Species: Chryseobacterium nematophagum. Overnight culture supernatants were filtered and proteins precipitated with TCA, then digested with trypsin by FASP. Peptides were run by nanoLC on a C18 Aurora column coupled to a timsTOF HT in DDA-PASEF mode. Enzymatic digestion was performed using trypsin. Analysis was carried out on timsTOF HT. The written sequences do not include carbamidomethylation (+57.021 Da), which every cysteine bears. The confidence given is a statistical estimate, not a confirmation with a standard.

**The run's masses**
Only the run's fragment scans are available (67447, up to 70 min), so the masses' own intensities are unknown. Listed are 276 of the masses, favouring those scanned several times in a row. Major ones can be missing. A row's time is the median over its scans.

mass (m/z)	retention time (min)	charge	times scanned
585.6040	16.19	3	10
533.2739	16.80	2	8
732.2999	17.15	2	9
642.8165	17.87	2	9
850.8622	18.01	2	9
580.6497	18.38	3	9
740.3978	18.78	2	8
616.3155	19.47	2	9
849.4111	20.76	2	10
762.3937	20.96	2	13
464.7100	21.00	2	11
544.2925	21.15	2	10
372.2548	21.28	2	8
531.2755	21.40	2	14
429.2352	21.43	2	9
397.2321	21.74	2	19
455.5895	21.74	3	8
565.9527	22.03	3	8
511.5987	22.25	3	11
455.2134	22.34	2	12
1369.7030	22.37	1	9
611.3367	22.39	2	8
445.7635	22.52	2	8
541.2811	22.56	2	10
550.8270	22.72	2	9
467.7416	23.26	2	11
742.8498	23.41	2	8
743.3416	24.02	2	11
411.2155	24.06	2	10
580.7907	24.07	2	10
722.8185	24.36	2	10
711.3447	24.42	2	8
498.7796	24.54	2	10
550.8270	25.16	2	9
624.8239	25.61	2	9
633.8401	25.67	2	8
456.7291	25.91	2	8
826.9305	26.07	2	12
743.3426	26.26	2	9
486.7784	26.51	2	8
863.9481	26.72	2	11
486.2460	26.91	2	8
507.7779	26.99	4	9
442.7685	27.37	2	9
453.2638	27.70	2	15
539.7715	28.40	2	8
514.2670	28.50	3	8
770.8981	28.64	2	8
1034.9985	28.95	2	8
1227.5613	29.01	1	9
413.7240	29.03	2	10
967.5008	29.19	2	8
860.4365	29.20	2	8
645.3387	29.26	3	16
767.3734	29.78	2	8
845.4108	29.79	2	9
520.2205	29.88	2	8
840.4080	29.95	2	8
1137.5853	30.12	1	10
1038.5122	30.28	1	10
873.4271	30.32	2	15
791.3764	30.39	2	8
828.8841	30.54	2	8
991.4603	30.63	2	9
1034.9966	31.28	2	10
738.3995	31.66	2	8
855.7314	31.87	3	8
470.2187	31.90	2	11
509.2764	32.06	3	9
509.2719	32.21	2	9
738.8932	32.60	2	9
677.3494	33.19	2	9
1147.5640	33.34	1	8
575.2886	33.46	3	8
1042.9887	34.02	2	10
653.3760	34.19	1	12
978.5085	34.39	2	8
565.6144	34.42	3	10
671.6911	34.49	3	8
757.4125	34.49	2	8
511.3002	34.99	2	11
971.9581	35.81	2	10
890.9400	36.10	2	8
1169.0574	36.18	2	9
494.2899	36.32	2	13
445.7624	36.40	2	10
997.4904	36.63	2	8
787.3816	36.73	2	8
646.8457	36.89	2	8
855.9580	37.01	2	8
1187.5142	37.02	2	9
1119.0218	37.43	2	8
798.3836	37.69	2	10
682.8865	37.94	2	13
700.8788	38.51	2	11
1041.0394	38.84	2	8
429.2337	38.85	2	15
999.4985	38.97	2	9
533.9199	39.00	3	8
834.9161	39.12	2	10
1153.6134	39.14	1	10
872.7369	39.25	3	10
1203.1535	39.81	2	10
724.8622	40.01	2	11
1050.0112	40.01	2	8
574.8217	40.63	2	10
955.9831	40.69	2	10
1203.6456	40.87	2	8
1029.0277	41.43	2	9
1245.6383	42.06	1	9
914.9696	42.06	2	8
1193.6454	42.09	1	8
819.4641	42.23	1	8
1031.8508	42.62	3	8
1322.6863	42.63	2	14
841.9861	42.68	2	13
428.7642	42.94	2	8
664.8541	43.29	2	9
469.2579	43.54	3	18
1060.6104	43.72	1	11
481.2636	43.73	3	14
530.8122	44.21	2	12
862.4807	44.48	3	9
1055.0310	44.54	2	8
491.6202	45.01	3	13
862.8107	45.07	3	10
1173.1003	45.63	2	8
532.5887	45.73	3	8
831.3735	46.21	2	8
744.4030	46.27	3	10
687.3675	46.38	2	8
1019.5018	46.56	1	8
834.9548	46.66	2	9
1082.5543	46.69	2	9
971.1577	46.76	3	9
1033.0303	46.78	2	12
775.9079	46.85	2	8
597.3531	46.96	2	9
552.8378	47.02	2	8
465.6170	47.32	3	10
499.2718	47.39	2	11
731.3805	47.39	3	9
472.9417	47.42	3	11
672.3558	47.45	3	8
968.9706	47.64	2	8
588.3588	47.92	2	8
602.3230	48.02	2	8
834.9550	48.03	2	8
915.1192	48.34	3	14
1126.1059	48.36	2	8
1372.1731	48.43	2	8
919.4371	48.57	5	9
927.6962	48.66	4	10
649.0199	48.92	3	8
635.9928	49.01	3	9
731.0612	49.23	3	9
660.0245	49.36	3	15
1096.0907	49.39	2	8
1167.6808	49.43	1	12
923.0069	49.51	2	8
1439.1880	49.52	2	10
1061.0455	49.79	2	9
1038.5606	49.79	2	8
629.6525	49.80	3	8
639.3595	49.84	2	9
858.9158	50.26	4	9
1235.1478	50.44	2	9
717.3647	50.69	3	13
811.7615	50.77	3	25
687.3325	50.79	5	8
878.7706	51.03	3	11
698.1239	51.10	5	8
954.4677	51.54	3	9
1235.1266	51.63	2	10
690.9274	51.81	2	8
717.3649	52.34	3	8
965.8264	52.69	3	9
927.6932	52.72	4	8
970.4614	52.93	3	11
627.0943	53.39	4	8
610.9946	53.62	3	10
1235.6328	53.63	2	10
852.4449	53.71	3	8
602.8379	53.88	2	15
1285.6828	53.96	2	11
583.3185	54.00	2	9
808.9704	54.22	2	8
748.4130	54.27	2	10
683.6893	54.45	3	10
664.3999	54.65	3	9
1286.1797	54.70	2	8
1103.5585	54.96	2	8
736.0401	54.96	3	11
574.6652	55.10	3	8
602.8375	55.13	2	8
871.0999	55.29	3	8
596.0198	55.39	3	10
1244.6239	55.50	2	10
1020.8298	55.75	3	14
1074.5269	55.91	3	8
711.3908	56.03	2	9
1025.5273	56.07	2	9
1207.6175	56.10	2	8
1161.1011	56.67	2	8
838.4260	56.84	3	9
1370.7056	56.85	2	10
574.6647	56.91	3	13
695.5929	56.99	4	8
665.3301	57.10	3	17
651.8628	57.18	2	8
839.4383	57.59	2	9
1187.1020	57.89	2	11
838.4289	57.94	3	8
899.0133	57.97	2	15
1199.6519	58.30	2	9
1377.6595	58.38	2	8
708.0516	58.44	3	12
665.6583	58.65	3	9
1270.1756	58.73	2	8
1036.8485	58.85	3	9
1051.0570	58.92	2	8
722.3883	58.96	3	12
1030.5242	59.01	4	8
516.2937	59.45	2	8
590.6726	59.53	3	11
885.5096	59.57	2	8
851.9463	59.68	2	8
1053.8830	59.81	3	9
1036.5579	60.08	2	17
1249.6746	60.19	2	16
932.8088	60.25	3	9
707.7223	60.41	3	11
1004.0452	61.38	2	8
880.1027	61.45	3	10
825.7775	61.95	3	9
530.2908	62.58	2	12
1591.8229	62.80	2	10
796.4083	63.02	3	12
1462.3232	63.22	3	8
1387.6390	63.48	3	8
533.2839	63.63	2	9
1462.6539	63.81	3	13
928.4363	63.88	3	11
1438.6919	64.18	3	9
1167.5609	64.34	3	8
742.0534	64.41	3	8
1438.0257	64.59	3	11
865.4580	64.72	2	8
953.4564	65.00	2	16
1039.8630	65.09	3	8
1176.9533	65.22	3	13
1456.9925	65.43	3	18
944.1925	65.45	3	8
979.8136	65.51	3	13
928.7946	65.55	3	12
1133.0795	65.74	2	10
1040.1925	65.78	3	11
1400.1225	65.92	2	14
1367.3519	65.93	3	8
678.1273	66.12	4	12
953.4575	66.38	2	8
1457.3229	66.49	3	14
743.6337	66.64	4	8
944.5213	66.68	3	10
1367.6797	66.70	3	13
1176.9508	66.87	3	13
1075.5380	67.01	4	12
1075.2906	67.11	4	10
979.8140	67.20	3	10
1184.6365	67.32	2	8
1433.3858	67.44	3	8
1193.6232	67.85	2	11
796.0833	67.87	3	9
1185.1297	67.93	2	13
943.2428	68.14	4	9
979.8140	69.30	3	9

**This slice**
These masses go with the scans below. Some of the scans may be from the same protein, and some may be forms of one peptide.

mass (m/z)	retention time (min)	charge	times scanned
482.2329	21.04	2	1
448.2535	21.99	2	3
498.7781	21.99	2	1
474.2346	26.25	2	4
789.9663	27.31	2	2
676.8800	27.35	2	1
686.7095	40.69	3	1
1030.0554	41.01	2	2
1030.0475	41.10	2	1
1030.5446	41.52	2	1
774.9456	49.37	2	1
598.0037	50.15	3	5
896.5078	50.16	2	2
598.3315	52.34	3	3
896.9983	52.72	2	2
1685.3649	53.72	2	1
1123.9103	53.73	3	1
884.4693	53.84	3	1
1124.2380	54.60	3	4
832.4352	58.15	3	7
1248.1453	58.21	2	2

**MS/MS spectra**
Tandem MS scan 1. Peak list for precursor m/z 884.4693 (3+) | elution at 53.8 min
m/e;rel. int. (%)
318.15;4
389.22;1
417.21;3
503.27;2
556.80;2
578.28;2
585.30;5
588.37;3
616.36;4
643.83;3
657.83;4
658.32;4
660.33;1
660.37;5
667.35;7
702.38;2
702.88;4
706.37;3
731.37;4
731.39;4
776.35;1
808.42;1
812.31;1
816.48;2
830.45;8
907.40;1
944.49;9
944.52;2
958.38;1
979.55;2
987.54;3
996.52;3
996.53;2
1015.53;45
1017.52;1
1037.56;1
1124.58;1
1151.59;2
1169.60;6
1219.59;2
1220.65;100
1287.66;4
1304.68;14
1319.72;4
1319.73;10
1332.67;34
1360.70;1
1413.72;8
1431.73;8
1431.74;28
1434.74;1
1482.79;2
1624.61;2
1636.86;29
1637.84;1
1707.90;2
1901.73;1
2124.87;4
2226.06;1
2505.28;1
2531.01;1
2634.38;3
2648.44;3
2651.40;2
Explained peaks:
- y5, 588.37
- y7 +DI, 816.48
- y8 +Y, 979.55
- y11 +PSG, 1220.65
- y12 +V, 1319.72
- y12^2, 660.37
- y13 +Y, 1482.79
- y15 +PG, 1636.86
- y16 +A, 1707.90
- b5, 503.27
- b6 +I, 616.36
- b7 +D, 731.39
- b8 +V, 830.45
- b9 +N, 944.49
- b10 +A, 1015.53
- b11^2 +P, 556.80
- b12 +G, 1169.60
- b12^2, 585.30
- b13 +Y, 1332.67
- b14 +V, 1431.74
- b16^2 +PS, 808.42
- b24, 2505.28
- b12-18, 1151.59
- b13-18^2, 657.83
- b13-17^2, 658.32
- b14-18, 1413.72
- a10, 987.54
- a13, 1304.68
- precursor, 2651.40
- internal PGY, 318.15
- internal GAFI, 389.22
- internal PGYV, 417.21
Ranking: {"RAGAFIDVNAPGYVPSGYDITQLVK": "high, 99%"}

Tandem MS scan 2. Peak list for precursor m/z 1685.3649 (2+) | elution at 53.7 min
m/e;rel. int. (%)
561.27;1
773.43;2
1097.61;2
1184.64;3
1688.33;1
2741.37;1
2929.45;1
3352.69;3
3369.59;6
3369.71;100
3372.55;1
Explained peaks:
- y5, 561.27
- y7 +LV, 773.43
- y10 +PNL, 1097.61
- y11 +S, 1184.64
- y26, 2741.37
- y28 +ST, 2929.45
- precursor, 3369.71
Ranking: {"DVLISTGSNSCVTPNISNVQVSPNLLVSNANR": "low, 60%"}

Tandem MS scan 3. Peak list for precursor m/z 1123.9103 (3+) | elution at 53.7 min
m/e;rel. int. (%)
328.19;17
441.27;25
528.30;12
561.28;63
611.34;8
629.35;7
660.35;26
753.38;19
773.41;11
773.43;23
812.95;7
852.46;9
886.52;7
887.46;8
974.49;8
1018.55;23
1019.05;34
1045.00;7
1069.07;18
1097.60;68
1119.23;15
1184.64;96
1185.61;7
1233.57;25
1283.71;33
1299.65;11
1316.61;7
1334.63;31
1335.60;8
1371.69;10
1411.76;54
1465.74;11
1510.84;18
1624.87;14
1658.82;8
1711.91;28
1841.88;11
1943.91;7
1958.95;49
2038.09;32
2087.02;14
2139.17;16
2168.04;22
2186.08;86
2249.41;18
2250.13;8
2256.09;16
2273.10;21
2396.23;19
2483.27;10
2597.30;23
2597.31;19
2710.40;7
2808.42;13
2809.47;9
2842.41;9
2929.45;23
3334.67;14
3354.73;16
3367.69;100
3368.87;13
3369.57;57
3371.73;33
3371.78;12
Explained peaks:
- y5, 561.28
- y6 +V, 660.35
- y7 +L, 773.43
- y8 +L, 886.52
- y10 +PN, 1097.60
- y11 +S, 1184.64
- y12 +V, 1283.71
- y13 +Q, 1411.76
- y14 +V, 1510.84
- y15 +N, 1624.87
- y15^2, 812.95
- y16 +S, 1711.91
- y19^2 +PNI, 1018.55
- y20^2 +T, 1069.07
- y22 +CV, 2396.23
- y23 +S, 2483.27
- y24 +N, 2597.31
- y27 +TGS, 2842.41
- y28 +S, 2929.45
- b3 +DVL, 328.19
- b4 +I, 441.27
- b5 +S, 528.30
- b6 +T, 629.35
- b8 +GS, 773.41
- b9 +N, 887.46
- b10 +S, 974.49
- b12 +CV, 1233.57
- b13 +T, 1334.63
- b16 +PNI, 1658.82
- b19 +SNV, 1958.95
- b20 +Q, 2087.02
- b21 +V, 2186.08
- b22 +S, 2273.10
- b25 +PNL, 2597.30
- b26 +L, 2710.40
- b27 +V, 2809.47
- b6-18, 611.34
- b13-18, 1316.61
- b18-18, 1841.88
- b21-18, 2168.04
- b22-17, 2256.09
- y19^2 13C, 1019.05
Ranking: {"DVLISTGSNSCVTPNISNVQVSPNLLVSNANR": "high, 99%"}

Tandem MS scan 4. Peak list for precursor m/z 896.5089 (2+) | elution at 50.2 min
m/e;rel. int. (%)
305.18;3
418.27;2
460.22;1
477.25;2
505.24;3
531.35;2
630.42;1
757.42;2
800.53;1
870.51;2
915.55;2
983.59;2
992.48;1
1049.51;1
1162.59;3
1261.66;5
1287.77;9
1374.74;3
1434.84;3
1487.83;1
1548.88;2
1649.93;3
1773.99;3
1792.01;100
Explained peaks:
- y3 +TGK, 305.18
- y4 +I, 418.27
- y5 +L, 531.35
- y6 +V, 630.42
- y8 +GI, 800.53
- y9 +D, 915.55
- y12 +PFK, 1287.77
- y13 +F, 1434.84
- y14 +N, 1548.88
- y15 +T, 1649.93
- b5, 505.24
- b9, 992.48
- b10 +G, 1049.51
- b11 +I, 1162.59
- b12 +V, 1261.66
- b13 +L, 1374.74
- b14 +I, 1487.83
- a5, 477.25
- precursor, 1792.01
- internal TNFP, 460.22
Ranking: {"AATNFPFKDGIVLITGK": "high, 99%"}

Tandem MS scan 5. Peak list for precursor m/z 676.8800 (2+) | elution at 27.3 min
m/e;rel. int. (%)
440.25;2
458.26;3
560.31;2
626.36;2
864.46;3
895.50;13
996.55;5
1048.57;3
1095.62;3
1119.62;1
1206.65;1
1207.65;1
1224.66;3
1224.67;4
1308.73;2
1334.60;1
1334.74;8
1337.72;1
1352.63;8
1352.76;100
Explained peaks:
- y6, 626.36
- y9 +PTA, 895.50
- y10 +T, 996.55
- y11 +V, 1095.62
- y12 +E, 1224.66
- b4, 458.26
- b8, 864.46
- b10 +IA, 1048.57
- b11 +A, 1119.62
- b11^2, 560.31
- b12 +S, 1206.65
- b4-18, 440.25
- precursor, 1352.76
- b12 13C, 1207.65
Ranking: {"KEVTPTAHIAASK": "high, 99%"}

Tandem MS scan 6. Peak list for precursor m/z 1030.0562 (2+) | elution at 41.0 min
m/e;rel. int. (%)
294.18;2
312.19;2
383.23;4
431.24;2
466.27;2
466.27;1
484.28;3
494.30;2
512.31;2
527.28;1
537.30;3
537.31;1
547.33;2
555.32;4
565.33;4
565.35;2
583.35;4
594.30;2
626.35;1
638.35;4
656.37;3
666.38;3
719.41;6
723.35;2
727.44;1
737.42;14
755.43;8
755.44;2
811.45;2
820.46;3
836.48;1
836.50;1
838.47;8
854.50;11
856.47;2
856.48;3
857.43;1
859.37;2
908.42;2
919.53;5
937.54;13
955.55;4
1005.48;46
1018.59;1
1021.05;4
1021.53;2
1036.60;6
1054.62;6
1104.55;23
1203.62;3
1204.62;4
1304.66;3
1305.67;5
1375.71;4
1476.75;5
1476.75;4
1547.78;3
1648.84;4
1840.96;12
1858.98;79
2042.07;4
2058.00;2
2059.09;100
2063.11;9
Explained peaks:
- y2 +FK, 294.18
- y3 +H, 431.24
- y4 +Y, 594.30
- y5 +Q(deam), 723.35
- y7 +GQ, 908.42
- y8 +P, 1005.48
- y9 +V, 1104.55
- y10 +V, 1203.62
- y11 +T, 1304.66
- y12 +A, 1375.71
- y13 +T, 1476.75
- y14 +A, 1547.78
- y15 +T, 1648.84
- y17 +PL, 1858.98
- b5, 512.31
- b6 +A, 583.35
- b8 +TA, 755.43
- b9 +T, 856.48
- b10 +V, 955.55
- b11 +V, 1054.62
- y17-18, 1840.96
- b6-18, 565.33
- b7-18, 666.38
- b8-18, 737.42
- b9-18, 838.47
- b10-18, 937.54
- b11-18, 1036.60
- a8, 727.44
- precursor-18^2, 1021.05
- precursor-17^2, 1021.53
- precursor, 2059.09
- internal PLTA, 383.23
- internal PLTAT, 484.28
- internal PLTATA, 555.32
- y10 13C, 1204.62
- y11 13C, 1305.67
Ranking: {"TVPLTATATVVPGQQ(deam)YHFK": "fairly high, 95%"}

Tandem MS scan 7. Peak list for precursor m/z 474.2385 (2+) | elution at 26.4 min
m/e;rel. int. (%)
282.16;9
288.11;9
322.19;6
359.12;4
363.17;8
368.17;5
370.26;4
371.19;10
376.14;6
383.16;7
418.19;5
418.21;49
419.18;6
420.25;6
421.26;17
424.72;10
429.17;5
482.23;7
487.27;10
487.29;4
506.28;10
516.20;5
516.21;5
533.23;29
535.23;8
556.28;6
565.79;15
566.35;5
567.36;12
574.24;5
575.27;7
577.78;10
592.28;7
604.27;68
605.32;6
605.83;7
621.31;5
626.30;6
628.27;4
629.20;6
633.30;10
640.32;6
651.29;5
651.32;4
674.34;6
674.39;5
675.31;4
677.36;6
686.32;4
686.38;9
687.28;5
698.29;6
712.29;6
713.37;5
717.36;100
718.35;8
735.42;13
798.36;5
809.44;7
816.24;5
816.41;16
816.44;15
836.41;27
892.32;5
Explained peaks:
- y4, 418.21
- y5 +D, 533.23
- y6 +A, 604.27
- y7 +L, 717.36
- y8 +V, 816.41
- y5-17, 516.20
- b7-18, 640.32
- internal DAGD, 359.12
Ranking: {"MVLADAGDR": "high, 99%"}

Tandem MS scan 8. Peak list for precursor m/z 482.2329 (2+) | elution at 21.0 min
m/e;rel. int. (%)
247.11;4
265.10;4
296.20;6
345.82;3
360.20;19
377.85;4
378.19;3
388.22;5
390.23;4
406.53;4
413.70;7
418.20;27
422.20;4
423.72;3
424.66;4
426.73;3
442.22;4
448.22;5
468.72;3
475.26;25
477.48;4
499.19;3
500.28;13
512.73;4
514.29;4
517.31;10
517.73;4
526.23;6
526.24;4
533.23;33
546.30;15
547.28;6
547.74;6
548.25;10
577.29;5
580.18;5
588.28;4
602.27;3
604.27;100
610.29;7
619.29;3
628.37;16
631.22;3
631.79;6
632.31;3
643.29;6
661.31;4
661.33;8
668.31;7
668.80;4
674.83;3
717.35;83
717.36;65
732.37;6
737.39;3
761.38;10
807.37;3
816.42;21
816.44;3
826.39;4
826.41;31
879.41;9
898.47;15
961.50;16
Against scan 7, this peptide measures about 15.99 Da heavier. Recurring here: that scan's y4, y5, y6, y7 and y8.
Explained peaks:
- y4, 418.20
- y5 +D, 533.23
- y6 +A, 604.27
- y7 +L, 717.36
- y8 +V, 816.42
- b2 +M(ox)V, 247.11
- b3 +L, 360.20
- b3-64, 296.20
Ranking: {"M(ox)VLADAGDR": "high, 99%"}

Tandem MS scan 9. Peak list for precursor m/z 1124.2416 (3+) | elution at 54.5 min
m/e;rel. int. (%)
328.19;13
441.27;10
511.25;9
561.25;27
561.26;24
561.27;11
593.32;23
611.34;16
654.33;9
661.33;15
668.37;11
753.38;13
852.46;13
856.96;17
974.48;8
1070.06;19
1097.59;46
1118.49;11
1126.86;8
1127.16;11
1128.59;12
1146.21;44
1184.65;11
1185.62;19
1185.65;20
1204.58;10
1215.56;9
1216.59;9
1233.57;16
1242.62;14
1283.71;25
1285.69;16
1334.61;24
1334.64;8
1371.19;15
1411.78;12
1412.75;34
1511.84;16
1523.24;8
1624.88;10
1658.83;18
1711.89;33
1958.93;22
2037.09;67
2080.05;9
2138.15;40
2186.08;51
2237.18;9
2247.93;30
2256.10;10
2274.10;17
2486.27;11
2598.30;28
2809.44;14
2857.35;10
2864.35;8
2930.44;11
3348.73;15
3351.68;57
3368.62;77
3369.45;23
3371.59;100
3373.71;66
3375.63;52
Explained peaks:
- y5, 561.27
- y10, 1097.59
- y11 +S, 1184.65
- y12 +V, 1283.71
- y13 +Q(deam), 1412.75
- y14 +V, 1511.84
- y16^2 +SN, 856.96
- y19 +PNI, 2037.09
- y20 +T, 2138.15
- y21 +V, 2237.18
- y23^2 +SC, 1242.62
- y28, 2930.44
- b3 +DVL, 328.19
- b4 +I, 441.27
- b10, 974.48
- b12 +CV, 1233.57
- b13 +T, 1334.61
- b16 +PNI, 1658.83
- b19 +SNV, 1958.93
- b22 +Q(deam)VS, 2274.10
- b25 +PNL, 2598.30
- y25-17^2, 1334.64
- b6-18, 611.34
- b7-18, 668.37
- b12-18, 1215.56
- b22-18, 2256.10
Ranking: {"DVLISTGSNSCVTPNISNVQ(deam)VSPNLLVSNANR": "low, 45%", "DVLISTGSNSCVTPN(deam)ISNVQVSPNLLVSNANR": "very low, 35%", "DVLISTGSNSCVTPNISNVQVSPNLLVSNANR with an M+1 precursor": "very low, 5%"}

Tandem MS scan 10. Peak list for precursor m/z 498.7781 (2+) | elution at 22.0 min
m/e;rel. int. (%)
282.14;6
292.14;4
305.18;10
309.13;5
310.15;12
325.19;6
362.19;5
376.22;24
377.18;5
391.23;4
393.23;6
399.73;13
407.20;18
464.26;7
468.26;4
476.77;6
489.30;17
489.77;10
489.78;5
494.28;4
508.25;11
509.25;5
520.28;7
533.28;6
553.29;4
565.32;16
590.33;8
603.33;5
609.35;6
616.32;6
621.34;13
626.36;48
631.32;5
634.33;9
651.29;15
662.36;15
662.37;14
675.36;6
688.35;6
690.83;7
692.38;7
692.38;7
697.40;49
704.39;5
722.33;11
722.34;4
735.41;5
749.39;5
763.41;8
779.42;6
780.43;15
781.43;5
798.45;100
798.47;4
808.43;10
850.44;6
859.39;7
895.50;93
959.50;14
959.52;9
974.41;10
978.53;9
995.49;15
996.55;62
Against scan 5, this peptide measures about 356.20 Da lighter. Recurring here: that scan's y6 and y9. Moved by the same mass: that scan's b8 to 508.25 (b5 here), b10 to 692.38 (b7 here), b11 to 763.41 (b8 here), b12 to 850.44 (b9 here).
Explained peaks:
- y3 +ASK, 305.18
- y4 +A, 376.22
- y5 +I, 489.30
- y6 +H, 626.36
- y7 +A, 697.40
- y8 +T, 798.45
- y8^2, 399.73
- y9 +P, 895.50
- b5, 508.25
- b6 +I, 621.34
- b7 +A, 692.38
- b8 +A, 763.41
- b9 +S, 850.44
- y8-18, 780.43
- y8-17, 781.43
- b3-18, 282.14
- b6-18, 603.33
- a8, 735.41
- precursor-18^2, 489.77
- precursor, 996.55
- internal TAH-18, 292.14
- internal TAH, 310.15
- internal AHIA, 393.23
- internal PTAH, 407.20
Ranking: {"TPTAHIAASK": "high, 99%"}

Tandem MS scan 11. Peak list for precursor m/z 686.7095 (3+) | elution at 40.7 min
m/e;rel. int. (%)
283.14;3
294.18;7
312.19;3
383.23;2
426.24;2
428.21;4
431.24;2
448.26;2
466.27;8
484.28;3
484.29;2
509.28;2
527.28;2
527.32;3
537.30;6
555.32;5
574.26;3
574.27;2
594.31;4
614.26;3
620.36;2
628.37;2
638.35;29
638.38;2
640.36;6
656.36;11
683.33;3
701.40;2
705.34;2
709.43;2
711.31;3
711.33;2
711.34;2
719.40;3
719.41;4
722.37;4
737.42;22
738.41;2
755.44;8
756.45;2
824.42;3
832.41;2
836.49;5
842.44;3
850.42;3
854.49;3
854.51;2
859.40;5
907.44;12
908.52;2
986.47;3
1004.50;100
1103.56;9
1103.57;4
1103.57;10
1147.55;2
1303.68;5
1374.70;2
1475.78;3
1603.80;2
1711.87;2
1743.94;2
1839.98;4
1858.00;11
Relative to scan 6, this peptide measures about 0.99 Da lighter. Recurring here: that scan's b8, y2, y3 and y4. Shifted by that mass: that scan's y5 to 722.37, y7 to 907.44, y8 to 1004.50, y9 to 1103.57, y11 to 1303.68.
Explained peaks:
- y2 +FK, 294.18
- y3 +H, 431.24
- y4 +Y, 594.31
- y5 +Q, 722.37
- y6 +Q, 850.42
- y7 +G, 907.44
- y8 +P, 1004.50
- y9 +V, 1103.57
- y11 +TV, 1303.68
- y12 +A, 1374.70
- y13 +T, 1475.78
- y15^2 +TA, 824.42
- y17 +PL, 1858.00
- b8, 755.44
- y5-17, 705.34
- y16-17, 1743.94
- y17-18, 1839.98
- b8-18, 737.42
- internal PGQ, 283.14
- internal PLTAT, 484.28
- internal PLTATA, 555.32
- internal PGQQYH, 711.33
Ranking: {"TVPLTATATVVPGQQYHFK": "high, 98%"}

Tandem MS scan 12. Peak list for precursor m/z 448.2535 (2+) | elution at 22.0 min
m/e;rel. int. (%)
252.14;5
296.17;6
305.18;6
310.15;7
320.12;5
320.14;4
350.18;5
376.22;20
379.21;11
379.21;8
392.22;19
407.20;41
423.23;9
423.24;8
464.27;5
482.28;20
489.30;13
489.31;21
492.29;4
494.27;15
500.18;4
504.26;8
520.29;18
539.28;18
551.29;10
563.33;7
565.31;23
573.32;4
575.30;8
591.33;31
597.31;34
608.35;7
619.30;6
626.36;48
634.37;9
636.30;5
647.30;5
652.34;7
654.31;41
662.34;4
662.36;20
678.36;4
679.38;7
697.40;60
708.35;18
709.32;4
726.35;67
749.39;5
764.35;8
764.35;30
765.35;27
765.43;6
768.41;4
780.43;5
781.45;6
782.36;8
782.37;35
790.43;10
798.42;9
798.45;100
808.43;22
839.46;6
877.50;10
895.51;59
Compared with scan 10, the neutral mass is about 101.05 Da lighter. The peaks in common include scan 10's y3, y4, y5, y6, y7 and y8. Moved by the same mass: that scan's b5 to 407.20 (b4 here), b6 to 520.29 (b5 here), b7 to 591.33 (b6 here), b8 to 662.36 (b7 here), b9 to 749.39 (b8 here).
Explained peaks:
- y3 +ASK, 305.18
- y4 +A, 376.22
- y5 +I, 489.31
- y6 +H, 626.36
- y7 +A, 697.40
- y8 +T, 798.45
- b4, 407.20
- b5 +I, 520.29
- b6 +A, 591.33
- b6^2, 296.17
- b7 +A, 662.36
- b8 +S, 749.39
- y6-18, 608.35
- y7-18, 679.38
- y8-18, 780.43
- b3-18, 252.14
- b6-18, 573.32
- a4, 379.21
- a6, 563.33
- a7, 634.37
- precursor, 895.51
- internal TAH, 310.15
- internal TAHI, 423.24
Ranking: {"PTAHIAASK": "high, 99%"}

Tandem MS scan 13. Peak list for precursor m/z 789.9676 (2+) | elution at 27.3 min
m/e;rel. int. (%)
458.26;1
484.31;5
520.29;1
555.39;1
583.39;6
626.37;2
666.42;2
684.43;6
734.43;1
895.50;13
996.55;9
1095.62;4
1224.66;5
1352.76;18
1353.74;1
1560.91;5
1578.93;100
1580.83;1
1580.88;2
Compared with scan 5, this peptide measures about 226.18 Da heavier. The peaks in common include that scan's y6, y9, y10, y11 and y12. Shifted by that mass: scan 5's b4 to 684.43 (b6 here).
Explained peaks:
- y6, 626.37
- y9 +PTA, 895.50
- y10 +T, 996.55
- y11 +V, 1095.62
- y12 +E, 1224.66
- y13 +K, 1352.76
- b4, 484.31
- b5 +V, 583.39
- b6 +T, 684.43
- b6-18, 666.42
- a5, 555.39
- precursor, 1578.93
- internal KEVT, 458.26
- internal PTAHI, 520.29
Ranking: {"LLKEVTPTAHIAASK": "fairly high, 90%"}

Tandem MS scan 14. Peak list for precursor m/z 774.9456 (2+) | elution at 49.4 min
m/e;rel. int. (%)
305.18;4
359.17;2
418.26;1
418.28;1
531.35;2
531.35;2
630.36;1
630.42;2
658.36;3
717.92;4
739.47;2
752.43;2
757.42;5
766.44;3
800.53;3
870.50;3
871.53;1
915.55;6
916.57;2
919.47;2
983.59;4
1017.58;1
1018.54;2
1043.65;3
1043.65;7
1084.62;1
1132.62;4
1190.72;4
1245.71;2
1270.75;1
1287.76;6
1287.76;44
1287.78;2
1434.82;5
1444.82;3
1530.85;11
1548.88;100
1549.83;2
Against scan 4, this peptide measures about 243.13 Da lighter. Shared peaks include scan 4's y3, y4, y5, y6, y8, y9, y12 and y13. Moved by the same mass: that scan's b11 to 919.47 (b8 here), b12 to 1018.54 (b9 here).
Explained peaks:
- y3 +TGK, 305.18
- y4 +I, 418.26
- y5 +L, 531.35
- y6 +V, 630.42
- y8 +GI, 800.53
- y9 +D, 915.55
- y10 +K, 1043.65
- y11 +F, 1190.72
- y12 +P, 1287.76
- y13 +F, 1434.82
- y13^2, 717.92
- b3 +NFP, 359.17
- b8, 919.47
- b9 +V, 1018.54
- y12-17, 1270.75
- precursor-17^2, 766.44
- precursor, 1548.88
- internal PFKDGI, 658.36
Ranking: {"NFPFKDGIVLITGK": "high, 99%"}

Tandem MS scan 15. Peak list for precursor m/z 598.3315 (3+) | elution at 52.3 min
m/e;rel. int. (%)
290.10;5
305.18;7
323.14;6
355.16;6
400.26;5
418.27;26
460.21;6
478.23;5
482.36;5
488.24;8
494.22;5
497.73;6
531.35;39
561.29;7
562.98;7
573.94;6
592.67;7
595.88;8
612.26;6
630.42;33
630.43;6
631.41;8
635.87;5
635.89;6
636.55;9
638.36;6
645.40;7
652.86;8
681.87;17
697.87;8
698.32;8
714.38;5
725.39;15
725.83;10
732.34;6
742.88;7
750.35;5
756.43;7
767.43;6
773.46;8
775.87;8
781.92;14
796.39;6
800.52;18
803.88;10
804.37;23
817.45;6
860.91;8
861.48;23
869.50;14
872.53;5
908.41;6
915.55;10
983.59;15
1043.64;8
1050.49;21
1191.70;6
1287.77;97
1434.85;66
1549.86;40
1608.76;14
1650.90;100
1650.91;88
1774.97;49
Against scan 4, this peptide measures about 0.97 Da heavier. The peaks in common include scan 4's y3, y4, y5, y6, y8, y9, y12 and y13. Moved by the same mass: scan 4's b10 to 1050.49, y14 to 1549.86, y15 to 1650.91.
Explained peaks:
- y3 +TGK, 305.18
- y4 +I, 418.27
- y5 +L, 531.35
- y6 +V, 630.42
- y8 +GI, 800.52
- y9 +D, 915.55
- y10 +K, 1043.64
- y12 +PF, 1287.77
- y13 +F, 1434.85
- y14 +N(deam), 1549.86
- y15 +T, 1650.91
- y16^2 +A, 861.48
- b7, 750.35
- b10 +KDG, 1050.49
- y4-18, 400.26
- y12-17^2, 635.87
- y15-17^2, 817.45
- b7-18, 732.34
- b9-18^2, 488.24
Ranking: {"AATN(deam)FPFKDGIVLITGK": "fairly high, 90%"}

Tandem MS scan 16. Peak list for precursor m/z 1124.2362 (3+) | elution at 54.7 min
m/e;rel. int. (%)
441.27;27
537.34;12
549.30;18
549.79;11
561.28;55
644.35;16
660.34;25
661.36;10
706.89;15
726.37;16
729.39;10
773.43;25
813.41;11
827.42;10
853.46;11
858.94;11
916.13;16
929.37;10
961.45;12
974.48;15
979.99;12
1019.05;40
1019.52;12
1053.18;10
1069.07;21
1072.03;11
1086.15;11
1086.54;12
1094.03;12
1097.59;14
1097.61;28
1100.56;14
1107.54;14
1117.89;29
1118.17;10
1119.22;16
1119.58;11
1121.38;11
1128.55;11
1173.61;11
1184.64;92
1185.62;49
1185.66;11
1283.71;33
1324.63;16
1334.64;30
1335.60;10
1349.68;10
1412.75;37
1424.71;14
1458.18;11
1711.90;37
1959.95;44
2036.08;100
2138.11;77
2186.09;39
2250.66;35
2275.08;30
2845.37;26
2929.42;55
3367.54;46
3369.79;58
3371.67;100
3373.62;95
Compared with scan 3, the neutral mass is about 0.98 Da heavier. Shared peaks include scan 3's b10, b13, y5, y6, y7, y10, y11 and y12. Shifted by that mass, divided by the ion's charge: that scan's y13 to 1412.75, y19^2 to 1019.05.
Explained peaks:
- y5, 561.28
- y6 +V, 660.34
- y7 +L, 773.43
- y10 +PNL, 1097.61
- y10^2, 549.30
- y11 +S, 1184.64
- y12 +V, 1283.71
- y13 +Q(deam), 1412.75
- y13^2, 706.89
- y19^2, 1019.05
- y20 +T, 2138.11
- b4, 441.27
- b10, 974.48
- b13 +CVT, 1334.64
- internal PNLLV, 537.34
Ranking: {"DVLISTGSNSCVTPNISNVQ(deam)VSPNLLVSNANR": "medium, 80%"}

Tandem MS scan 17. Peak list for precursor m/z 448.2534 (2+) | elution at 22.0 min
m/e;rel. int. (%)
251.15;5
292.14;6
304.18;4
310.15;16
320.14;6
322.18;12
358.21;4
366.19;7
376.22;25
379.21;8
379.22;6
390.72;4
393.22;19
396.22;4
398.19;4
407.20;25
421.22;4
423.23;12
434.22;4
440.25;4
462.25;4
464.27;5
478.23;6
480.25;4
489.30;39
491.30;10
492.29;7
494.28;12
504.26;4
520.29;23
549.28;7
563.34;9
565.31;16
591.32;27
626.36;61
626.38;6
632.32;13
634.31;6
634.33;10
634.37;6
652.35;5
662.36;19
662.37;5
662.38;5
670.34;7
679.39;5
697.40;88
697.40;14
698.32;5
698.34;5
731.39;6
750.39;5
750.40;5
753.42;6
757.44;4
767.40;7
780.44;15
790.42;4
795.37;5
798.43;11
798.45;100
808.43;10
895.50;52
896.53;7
The same precursor as scan 12 and at about the same time. The peaks in common include scan 12's b5, b6, b7, y4, y5, y6, y7 and y8.
Explained peaks:
- y4, 376.22
- y5 +I, 489.30
- y6 +H, 626.36
- y7 +A, 697.40
- y8 +T, 798.45
- b4, 407.20
- b5 +I, 520.29
- b6 +A, 591.32
- b7 +A, 662.36
- y4-18, 358.21
- y7-18, 679.39
- y8-18, 780.44
- y8-18^2, 390.72
- b8-18, 731.39
- b8-18^2, 366.19
- a5, 492.29
- a7, 634.37
- precursor, 895.50
- internal TAH-18, 292.14
- internal TAH, 310.15
- internal AHIA, 393.22
Ranking: {"PTAHIAASK": "high, 99%"}

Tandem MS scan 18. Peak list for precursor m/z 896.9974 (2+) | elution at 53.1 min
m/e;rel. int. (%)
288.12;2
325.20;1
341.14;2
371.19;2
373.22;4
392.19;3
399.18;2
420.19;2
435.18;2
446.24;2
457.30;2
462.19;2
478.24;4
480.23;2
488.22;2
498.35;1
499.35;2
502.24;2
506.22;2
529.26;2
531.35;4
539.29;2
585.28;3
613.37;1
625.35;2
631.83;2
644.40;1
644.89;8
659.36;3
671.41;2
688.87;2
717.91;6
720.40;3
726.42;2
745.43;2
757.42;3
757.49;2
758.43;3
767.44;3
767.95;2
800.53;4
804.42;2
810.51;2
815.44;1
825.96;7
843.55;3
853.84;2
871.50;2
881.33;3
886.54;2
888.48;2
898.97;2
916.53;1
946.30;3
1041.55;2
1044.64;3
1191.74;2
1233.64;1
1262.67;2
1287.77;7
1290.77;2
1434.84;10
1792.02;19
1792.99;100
The same neutral mass as scan 15, at another charge. Recurring here: scan 15's y5, y8, y12 and y13.
Explained peaks:
- y5, 531.35
- y8 +GIV, 800.53
- y12, 1287.77
- y12^2, 644.40
- y13 +F, 1434.84
- y13^2, 717.91
- y15^2 +TN(deam), 825.96
- b5, 506.22
- b12^2, 631.83
- b4-18, 341.14
- b5-18, 488.22
- b6-18, 585.28
- b16-17^2, 815.44
- precursor-17^2, 888.48
- precursor, 1792.99
Ranking: {"AATN(deam)FPFKDGIVLITGK": "medium, 70%"}

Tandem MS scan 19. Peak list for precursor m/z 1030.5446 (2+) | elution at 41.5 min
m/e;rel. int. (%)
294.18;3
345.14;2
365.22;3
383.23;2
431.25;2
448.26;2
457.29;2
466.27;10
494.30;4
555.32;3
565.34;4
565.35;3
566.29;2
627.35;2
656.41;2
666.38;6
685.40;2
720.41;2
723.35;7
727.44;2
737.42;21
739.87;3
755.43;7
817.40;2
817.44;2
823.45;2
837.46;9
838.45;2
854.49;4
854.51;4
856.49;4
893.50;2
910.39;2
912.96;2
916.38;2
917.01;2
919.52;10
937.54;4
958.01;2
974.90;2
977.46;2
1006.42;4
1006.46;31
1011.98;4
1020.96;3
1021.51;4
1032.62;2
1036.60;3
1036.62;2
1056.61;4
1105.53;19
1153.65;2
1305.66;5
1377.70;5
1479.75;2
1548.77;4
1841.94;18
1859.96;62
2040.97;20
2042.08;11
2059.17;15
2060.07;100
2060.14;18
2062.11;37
Against scan 6, the neutral mass is about 0.98 Da heavier. Recurring here: that scan's b8, b9, y2, y3 and y5. Moved by the same mass: that scan's y8 to 1006.46, y9 to 1105.53, y11 to 1305.66, y14 to 1548.77, y17 to 1859.96.
Explained peaks:
- y2 +FK, 294.18
- y3 +H, 431.25
- y5 +Q(deam)Y, 723.35
- y8 +PGQ(deam), 1006.46
- y9 +V, 1105.53
- y11 +TV, 1305.66
- y14 +ATA, 1548.77
- y17 +PLT, 1859.96
- b8, 755.43
- b9 +T, 856.49
- y17-18, 1841.94
- b5-18, 494.30
- b6-18, 565.34
- b7-18, 666.38
- b8-18, 737.42
- b10-18, 937.54
- b11-18, 1036.60
- a8, 727.44
- precursor, 2060.07
- internal PLTA, 383.23
- internal PLTATA, 555.32
Ranking: {"TVPLTATATVVPGQ(deam)Q(deam)YHFK": "fairly high, 95%"}

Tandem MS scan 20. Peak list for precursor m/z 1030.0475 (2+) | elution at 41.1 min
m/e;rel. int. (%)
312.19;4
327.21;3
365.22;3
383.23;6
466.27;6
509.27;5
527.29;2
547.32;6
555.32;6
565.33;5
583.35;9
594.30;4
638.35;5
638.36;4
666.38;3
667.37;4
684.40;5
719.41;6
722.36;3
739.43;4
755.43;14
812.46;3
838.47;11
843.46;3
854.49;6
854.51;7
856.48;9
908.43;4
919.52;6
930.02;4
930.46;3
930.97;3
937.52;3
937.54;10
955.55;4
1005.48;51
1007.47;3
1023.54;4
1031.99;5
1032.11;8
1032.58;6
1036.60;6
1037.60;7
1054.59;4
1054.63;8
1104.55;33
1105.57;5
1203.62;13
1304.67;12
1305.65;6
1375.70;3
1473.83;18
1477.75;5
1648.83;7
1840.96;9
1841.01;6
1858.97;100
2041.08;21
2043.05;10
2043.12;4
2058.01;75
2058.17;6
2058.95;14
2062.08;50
Same precursor as scan 6 and at about the same time. A modification may sit on another residue here, which would move the fragments between the two sites. Shared peaks include scan 6's y7, y8, y9, y10, y11, y12, y15 and y17.
Explained peaks:
- y4, 594.30
- y5 +Q, 722.36
- y7 +GQ(deam), 908.43
- y8 +P, 1005.48
- y9 +V, 1104.55
- y10 +V, 1203.62
- y11 +T, 1304.67
- y12 +A, 1375.70
- y15 +TAT, 1648.83
- y17 +PL, 1858.97
- b6, 583.35
- b7 +T, 684.40
- b8 +A, 755.43
- b9 +T, 856.48
- b10 +V, 955.55
- b11 +V, 1054.63
- y17-18, 1840.96
- b6-18, 565.33
- b7-18, 666.38
- b9-18, 838.47
- b10-18, 937.54
- b11-18, 1036.60
- internal PLTATA, 555.32
- b11-18 13C, 1037.60
Ranking: {"TVPLTATATVVPGQ(deam)QYHFK": "fairly high, 90%", "TVPLTATATVVPGQQ(deam)YHFK": "very low, 5%"}
Same sequence; the site is what is uncertain.

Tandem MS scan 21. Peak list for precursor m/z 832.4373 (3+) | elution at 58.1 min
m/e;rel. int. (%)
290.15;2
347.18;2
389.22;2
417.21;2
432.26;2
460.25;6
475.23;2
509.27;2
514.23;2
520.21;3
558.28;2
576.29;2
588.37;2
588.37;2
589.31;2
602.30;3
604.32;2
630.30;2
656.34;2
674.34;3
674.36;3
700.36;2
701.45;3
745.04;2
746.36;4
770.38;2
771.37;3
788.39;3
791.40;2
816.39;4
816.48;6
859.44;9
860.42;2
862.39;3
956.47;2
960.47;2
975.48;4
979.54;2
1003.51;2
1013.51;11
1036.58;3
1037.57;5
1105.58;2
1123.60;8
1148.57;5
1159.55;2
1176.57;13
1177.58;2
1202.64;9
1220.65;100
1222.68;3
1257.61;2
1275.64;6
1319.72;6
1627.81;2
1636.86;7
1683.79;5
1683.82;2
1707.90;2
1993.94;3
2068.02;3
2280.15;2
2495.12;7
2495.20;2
Against scan 1, this peptide measures about 156.10 Da lighter. Shared peaks include that scan's y5, y7, y8, y11, y12, y15 and y16. Moved by the same mass: that scan's b5 to 347.18 (b4 here), b6 to 460.25 (b5 here), b8 to 674.34 (b7 here), b9 to 788.39 (b8 here), b10 to 859.44 (b9 here).
Explained peaks:
- y5, 588.37
- y6 +I, 701.45
- y7 +D, 816.48
- y8 +Y, 979.54
- y9 +G, 1036.58
- y10 +S, 1123.60
- y11 +P, 1220.65
- y12 +V, 1319.72
- y15 +PGY, 1636.86
- y16 +A, 1707.90
- b4, 347.18
- b5 +I, 460.25
- b7 +DV, 674.34
- b8 +N, 788.39
- b9 +A, 859.44
- b10 +P, 956.47
- b11 +G, 1013.51
- b12 +Y, 1176.57
- b13 +V, 1275.64
- y10-18, 1105.58
- y11-18, 1202.64
- b7-18, 656.34
- b8-18, 770.38
- b8-17, 771.37
- b12-17, 1159.55
- b13-18, 1257.61
- a5, 432.26
- a12, 1148.57
- internal GAFI, 389.22
- internal PSGYD, 520.21
Ranking: {"AGAFIDVNAPGYVPSGYDITQLVK": "high, 99%"}

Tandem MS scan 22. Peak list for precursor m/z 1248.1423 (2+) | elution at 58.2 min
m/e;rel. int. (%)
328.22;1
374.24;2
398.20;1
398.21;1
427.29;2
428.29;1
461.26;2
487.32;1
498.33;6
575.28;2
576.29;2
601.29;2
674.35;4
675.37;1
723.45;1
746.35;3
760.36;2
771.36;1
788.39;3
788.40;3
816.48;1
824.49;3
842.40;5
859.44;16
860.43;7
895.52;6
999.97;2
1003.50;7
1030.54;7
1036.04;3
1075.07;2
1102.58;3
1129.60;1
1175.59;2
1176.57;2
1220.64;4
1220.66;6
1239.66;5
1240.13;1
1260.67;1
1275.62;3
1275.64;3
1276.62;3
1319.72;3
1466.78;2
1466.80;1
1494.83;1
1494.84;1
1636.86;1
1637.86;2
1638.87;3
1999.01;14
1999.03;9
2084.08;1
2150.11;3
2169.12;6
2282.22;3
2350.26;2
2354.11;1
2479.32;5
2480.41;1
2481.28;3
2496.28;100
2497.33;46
Same neutral mass as scan 21, in a different charge state and at about the same time. Recurring here: scan 21's b8, b9, b12, b13, y7, y11, y12 and y15.
Explained peaks:
- y4, 487.32
- y7 +DIT, 816.48
- y11, 1220.64
- y12 +V, 1319.72
- y15 +PGY, 1636.86
- y20^2, 1075.07
- b6, 575.28
- b7 +V, 674.35
- b8 +N, 788.39
- b9 +A, 859.44
- b12 +PGY, 1176.57
- b13 +V, 1275.64
- y22-17^2, 1175.59
- b8-17, 771.36
- b9-17, 842.40
- y15 13C, 1637.86
- y15 13C2, 1638.87
Ranking: {"AGAFIDVNAPGYVPSGYDITQLVK": "fairly high, 90%"}

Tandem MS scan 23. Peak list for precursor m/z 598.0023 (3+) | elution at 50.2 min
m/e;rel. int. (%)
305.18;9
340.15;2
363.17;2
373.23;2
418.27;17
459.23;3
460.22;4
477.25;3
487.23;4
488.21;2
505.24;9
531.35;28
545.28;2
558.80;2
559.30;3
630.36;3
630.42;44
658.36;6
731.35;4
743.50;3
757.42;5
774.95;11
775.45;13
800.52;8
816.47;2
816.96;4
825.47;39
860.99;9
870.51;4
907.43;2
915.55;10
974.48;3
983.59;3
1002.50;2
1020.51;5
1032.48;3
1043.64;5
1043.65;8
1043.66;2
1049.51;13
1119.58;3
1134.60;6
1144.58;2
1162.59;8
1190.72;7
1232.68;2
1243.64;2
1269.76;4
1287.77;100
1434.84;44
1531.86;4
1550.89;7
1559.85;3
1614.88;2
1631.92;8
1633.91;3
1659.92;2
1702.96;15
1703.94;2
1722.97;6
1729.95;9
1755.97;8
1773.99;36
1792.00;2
Same neutral mass as scan 4, at another charge and at about the same time. Shared peaks include that scan's y3, y4, y5, y6, y8, y9, y12 and y13.
Explained peaks:
- y3 +TGK, 305.18
- y4 +I, 418.27
- y5 +L, 531.35
- y6 +V, 630.42
- y7 +I, 743.50
- y8 +G, 800.52
- y9 +D, 915.55
- y10 +K, 1043.64
- y11 +F, 1190.72
- y12 +P, 1287.77
- y13 +F, 1434.84
- y14^2 +N, 774.95
- y15^2 +T, 825.47
- y16^2 +A, 860.99
- b5, 505.24
- b10, 1049.51
- b11 +I, 1162.59
- y12-18, 1269.76
- y14-17, 1531.86
- y15-18, 1631.92
- y15-18^2, 816.47
- y15-17^2, 816.96
- y16-18, 1702.96
- y16-17, 1703.94
- b5-18, 487.23
- b5-17, 488.21
- b7-18, 731.35
- b9-18, 974.48
- b10-17, 1032.48
- b11-18, 1144.58
- b12-18, 1243.64
- a11, 1134.60
- precursor, 1792.00
- internal TNF, 363.17
- internal PFK, 373.23
- internal TNFP, 460.22
- internal PFKDG, 545.28
- internal PFKDGI, 658.36
- y14^2 13C, 775.45
Ranking: {"AATNFPFKDGIVLITGK": "high, 99%"}

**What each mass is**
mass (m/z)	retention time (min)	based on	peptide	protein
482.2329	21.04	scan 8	M(ox)VLADAGDR	Gliding motility-associated C-terminal domain-containing protein (A0A3M7L9A1)
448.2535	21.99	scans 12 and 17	PTAHIAASK	Gliding motility-associated C-terminal domain-containing protein (A0A3M7L9A1)
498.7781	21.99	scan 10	TPTAHIAASK	Gliding motility-associated C-terminal domain-containing protein (A0A3M7L9A1)
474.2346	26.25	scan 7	MVLADAGDR	Gliding motility-associated C-terminal domain-containing protein (A0A3M7L9A1)
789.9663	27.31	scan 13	LLKEVTPTAHIAASK	Gliding motility-associated C-terminal domain-containing protein (A0A3M7L9A1)
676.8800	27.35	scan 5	KEVTPTAHIAASK	Gliding motility-associated C-terminal domain-containing protein (A0A3M7L9A1)
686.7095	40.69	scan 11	TVPLTATATVVPGQQYHFK	Gliding motility-associated C-terminal domain-containing protein (A0A3M7L9A1)
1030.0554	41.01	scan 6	TVPLTATATVVPGQQ(deam)YHFK	Gliding motility-associated C-terminal domain-containing protein (A0A3M7L9A1)
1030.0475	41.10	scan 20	TVPLTATATVVPGQ(deam)QYHFK (site uncertain)	Gliding motility-associated C-terminal domain-containing protein (A0A3M7L9A1)
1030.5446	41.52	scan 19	TVPLTATATVVPGQ(deam)Q(deam)YHFK	Gliding motility-associated C-terminal domain-containing protein (A0A3M7L9A1)
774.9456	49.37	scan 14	NFPFKDGIVLITGK	Gliding motility-associated C-terminal domain-containing protein (A0A3M7L9A1)
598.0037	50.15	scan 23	AATNFPFKDGIVLITGK	Gliding motility-associated C-terminal domain-containing protein (A0A3M7L9A1)
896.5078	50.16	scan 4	AATNFPFKDGIVLITGK	Gliding motility-associated C-terminal domain-containing protein (A0A3M7L9A1)
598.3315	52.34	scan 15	AATN(deam)FPFKDGIVLITGK	Gliding motility-associated C-terminal domain-containing protein (A0A3M7L9A1)
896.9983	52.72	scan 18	AATN(deam)FPFKDGIVLITGK (uncertain)	Gliding motility-associated C-terminal domain-containing protein (A0A3M7L9A1), if the peptide is right
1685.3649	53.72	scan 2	DVLISTGSNSCVTPNISNVQVSPNLLVSNANR (uncertain)	Gliding motility-associated C-terminal domain-containing protein (A0A3M7L9A1), if the peptide is right
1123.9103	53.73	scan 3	DVLISTGSNSCVTPNISNVQVSPNLLVSNANR	Gliding motility-associated C-terminal domain-containing protein (A0A3M7L9A1)
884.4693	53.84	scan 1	RAGAFIDVNAPGYVPSGYDITQLVK	Gliding motility-associated C-terminal domain-containing protein (A0A3M7L9A1)
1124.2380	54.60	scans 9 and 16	DVLISTGSNSCVTPNISNVQ(deam)VSPNLLVSNANR (uncertain)	Gliding motility-associated C-terminal domain-containing protein (A0A3M7L9A1), if the peptide is right
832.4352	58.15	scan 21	AGAFIDVNAPGYVPSGYDITQLVK	Gliding motility-associated C-terminal domain-containing protein (A0A3M7L9A1)
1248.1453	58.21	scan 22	AGAFIDVNAPGYVPSGYDITQLVK	Gliding motility-associated C-terminal domain-containing protein (A0A3M7L9A1)

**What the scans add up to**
- Scans 1, 3, 4, 5, 6, 7, 8, 9, 10, 11, 12, 13, 14, 15, 17, 19, 20, 21, 22 and 23: 11 peptides of Gliding motility-associated C-terminal domain-containing protein (D1632_13400, A0A3M7L9A1). These scans cover residues 38-94, 102-118, 262-289 and 475-489 of its 789 residues. Scans 2, 16 and 18 may belong here too.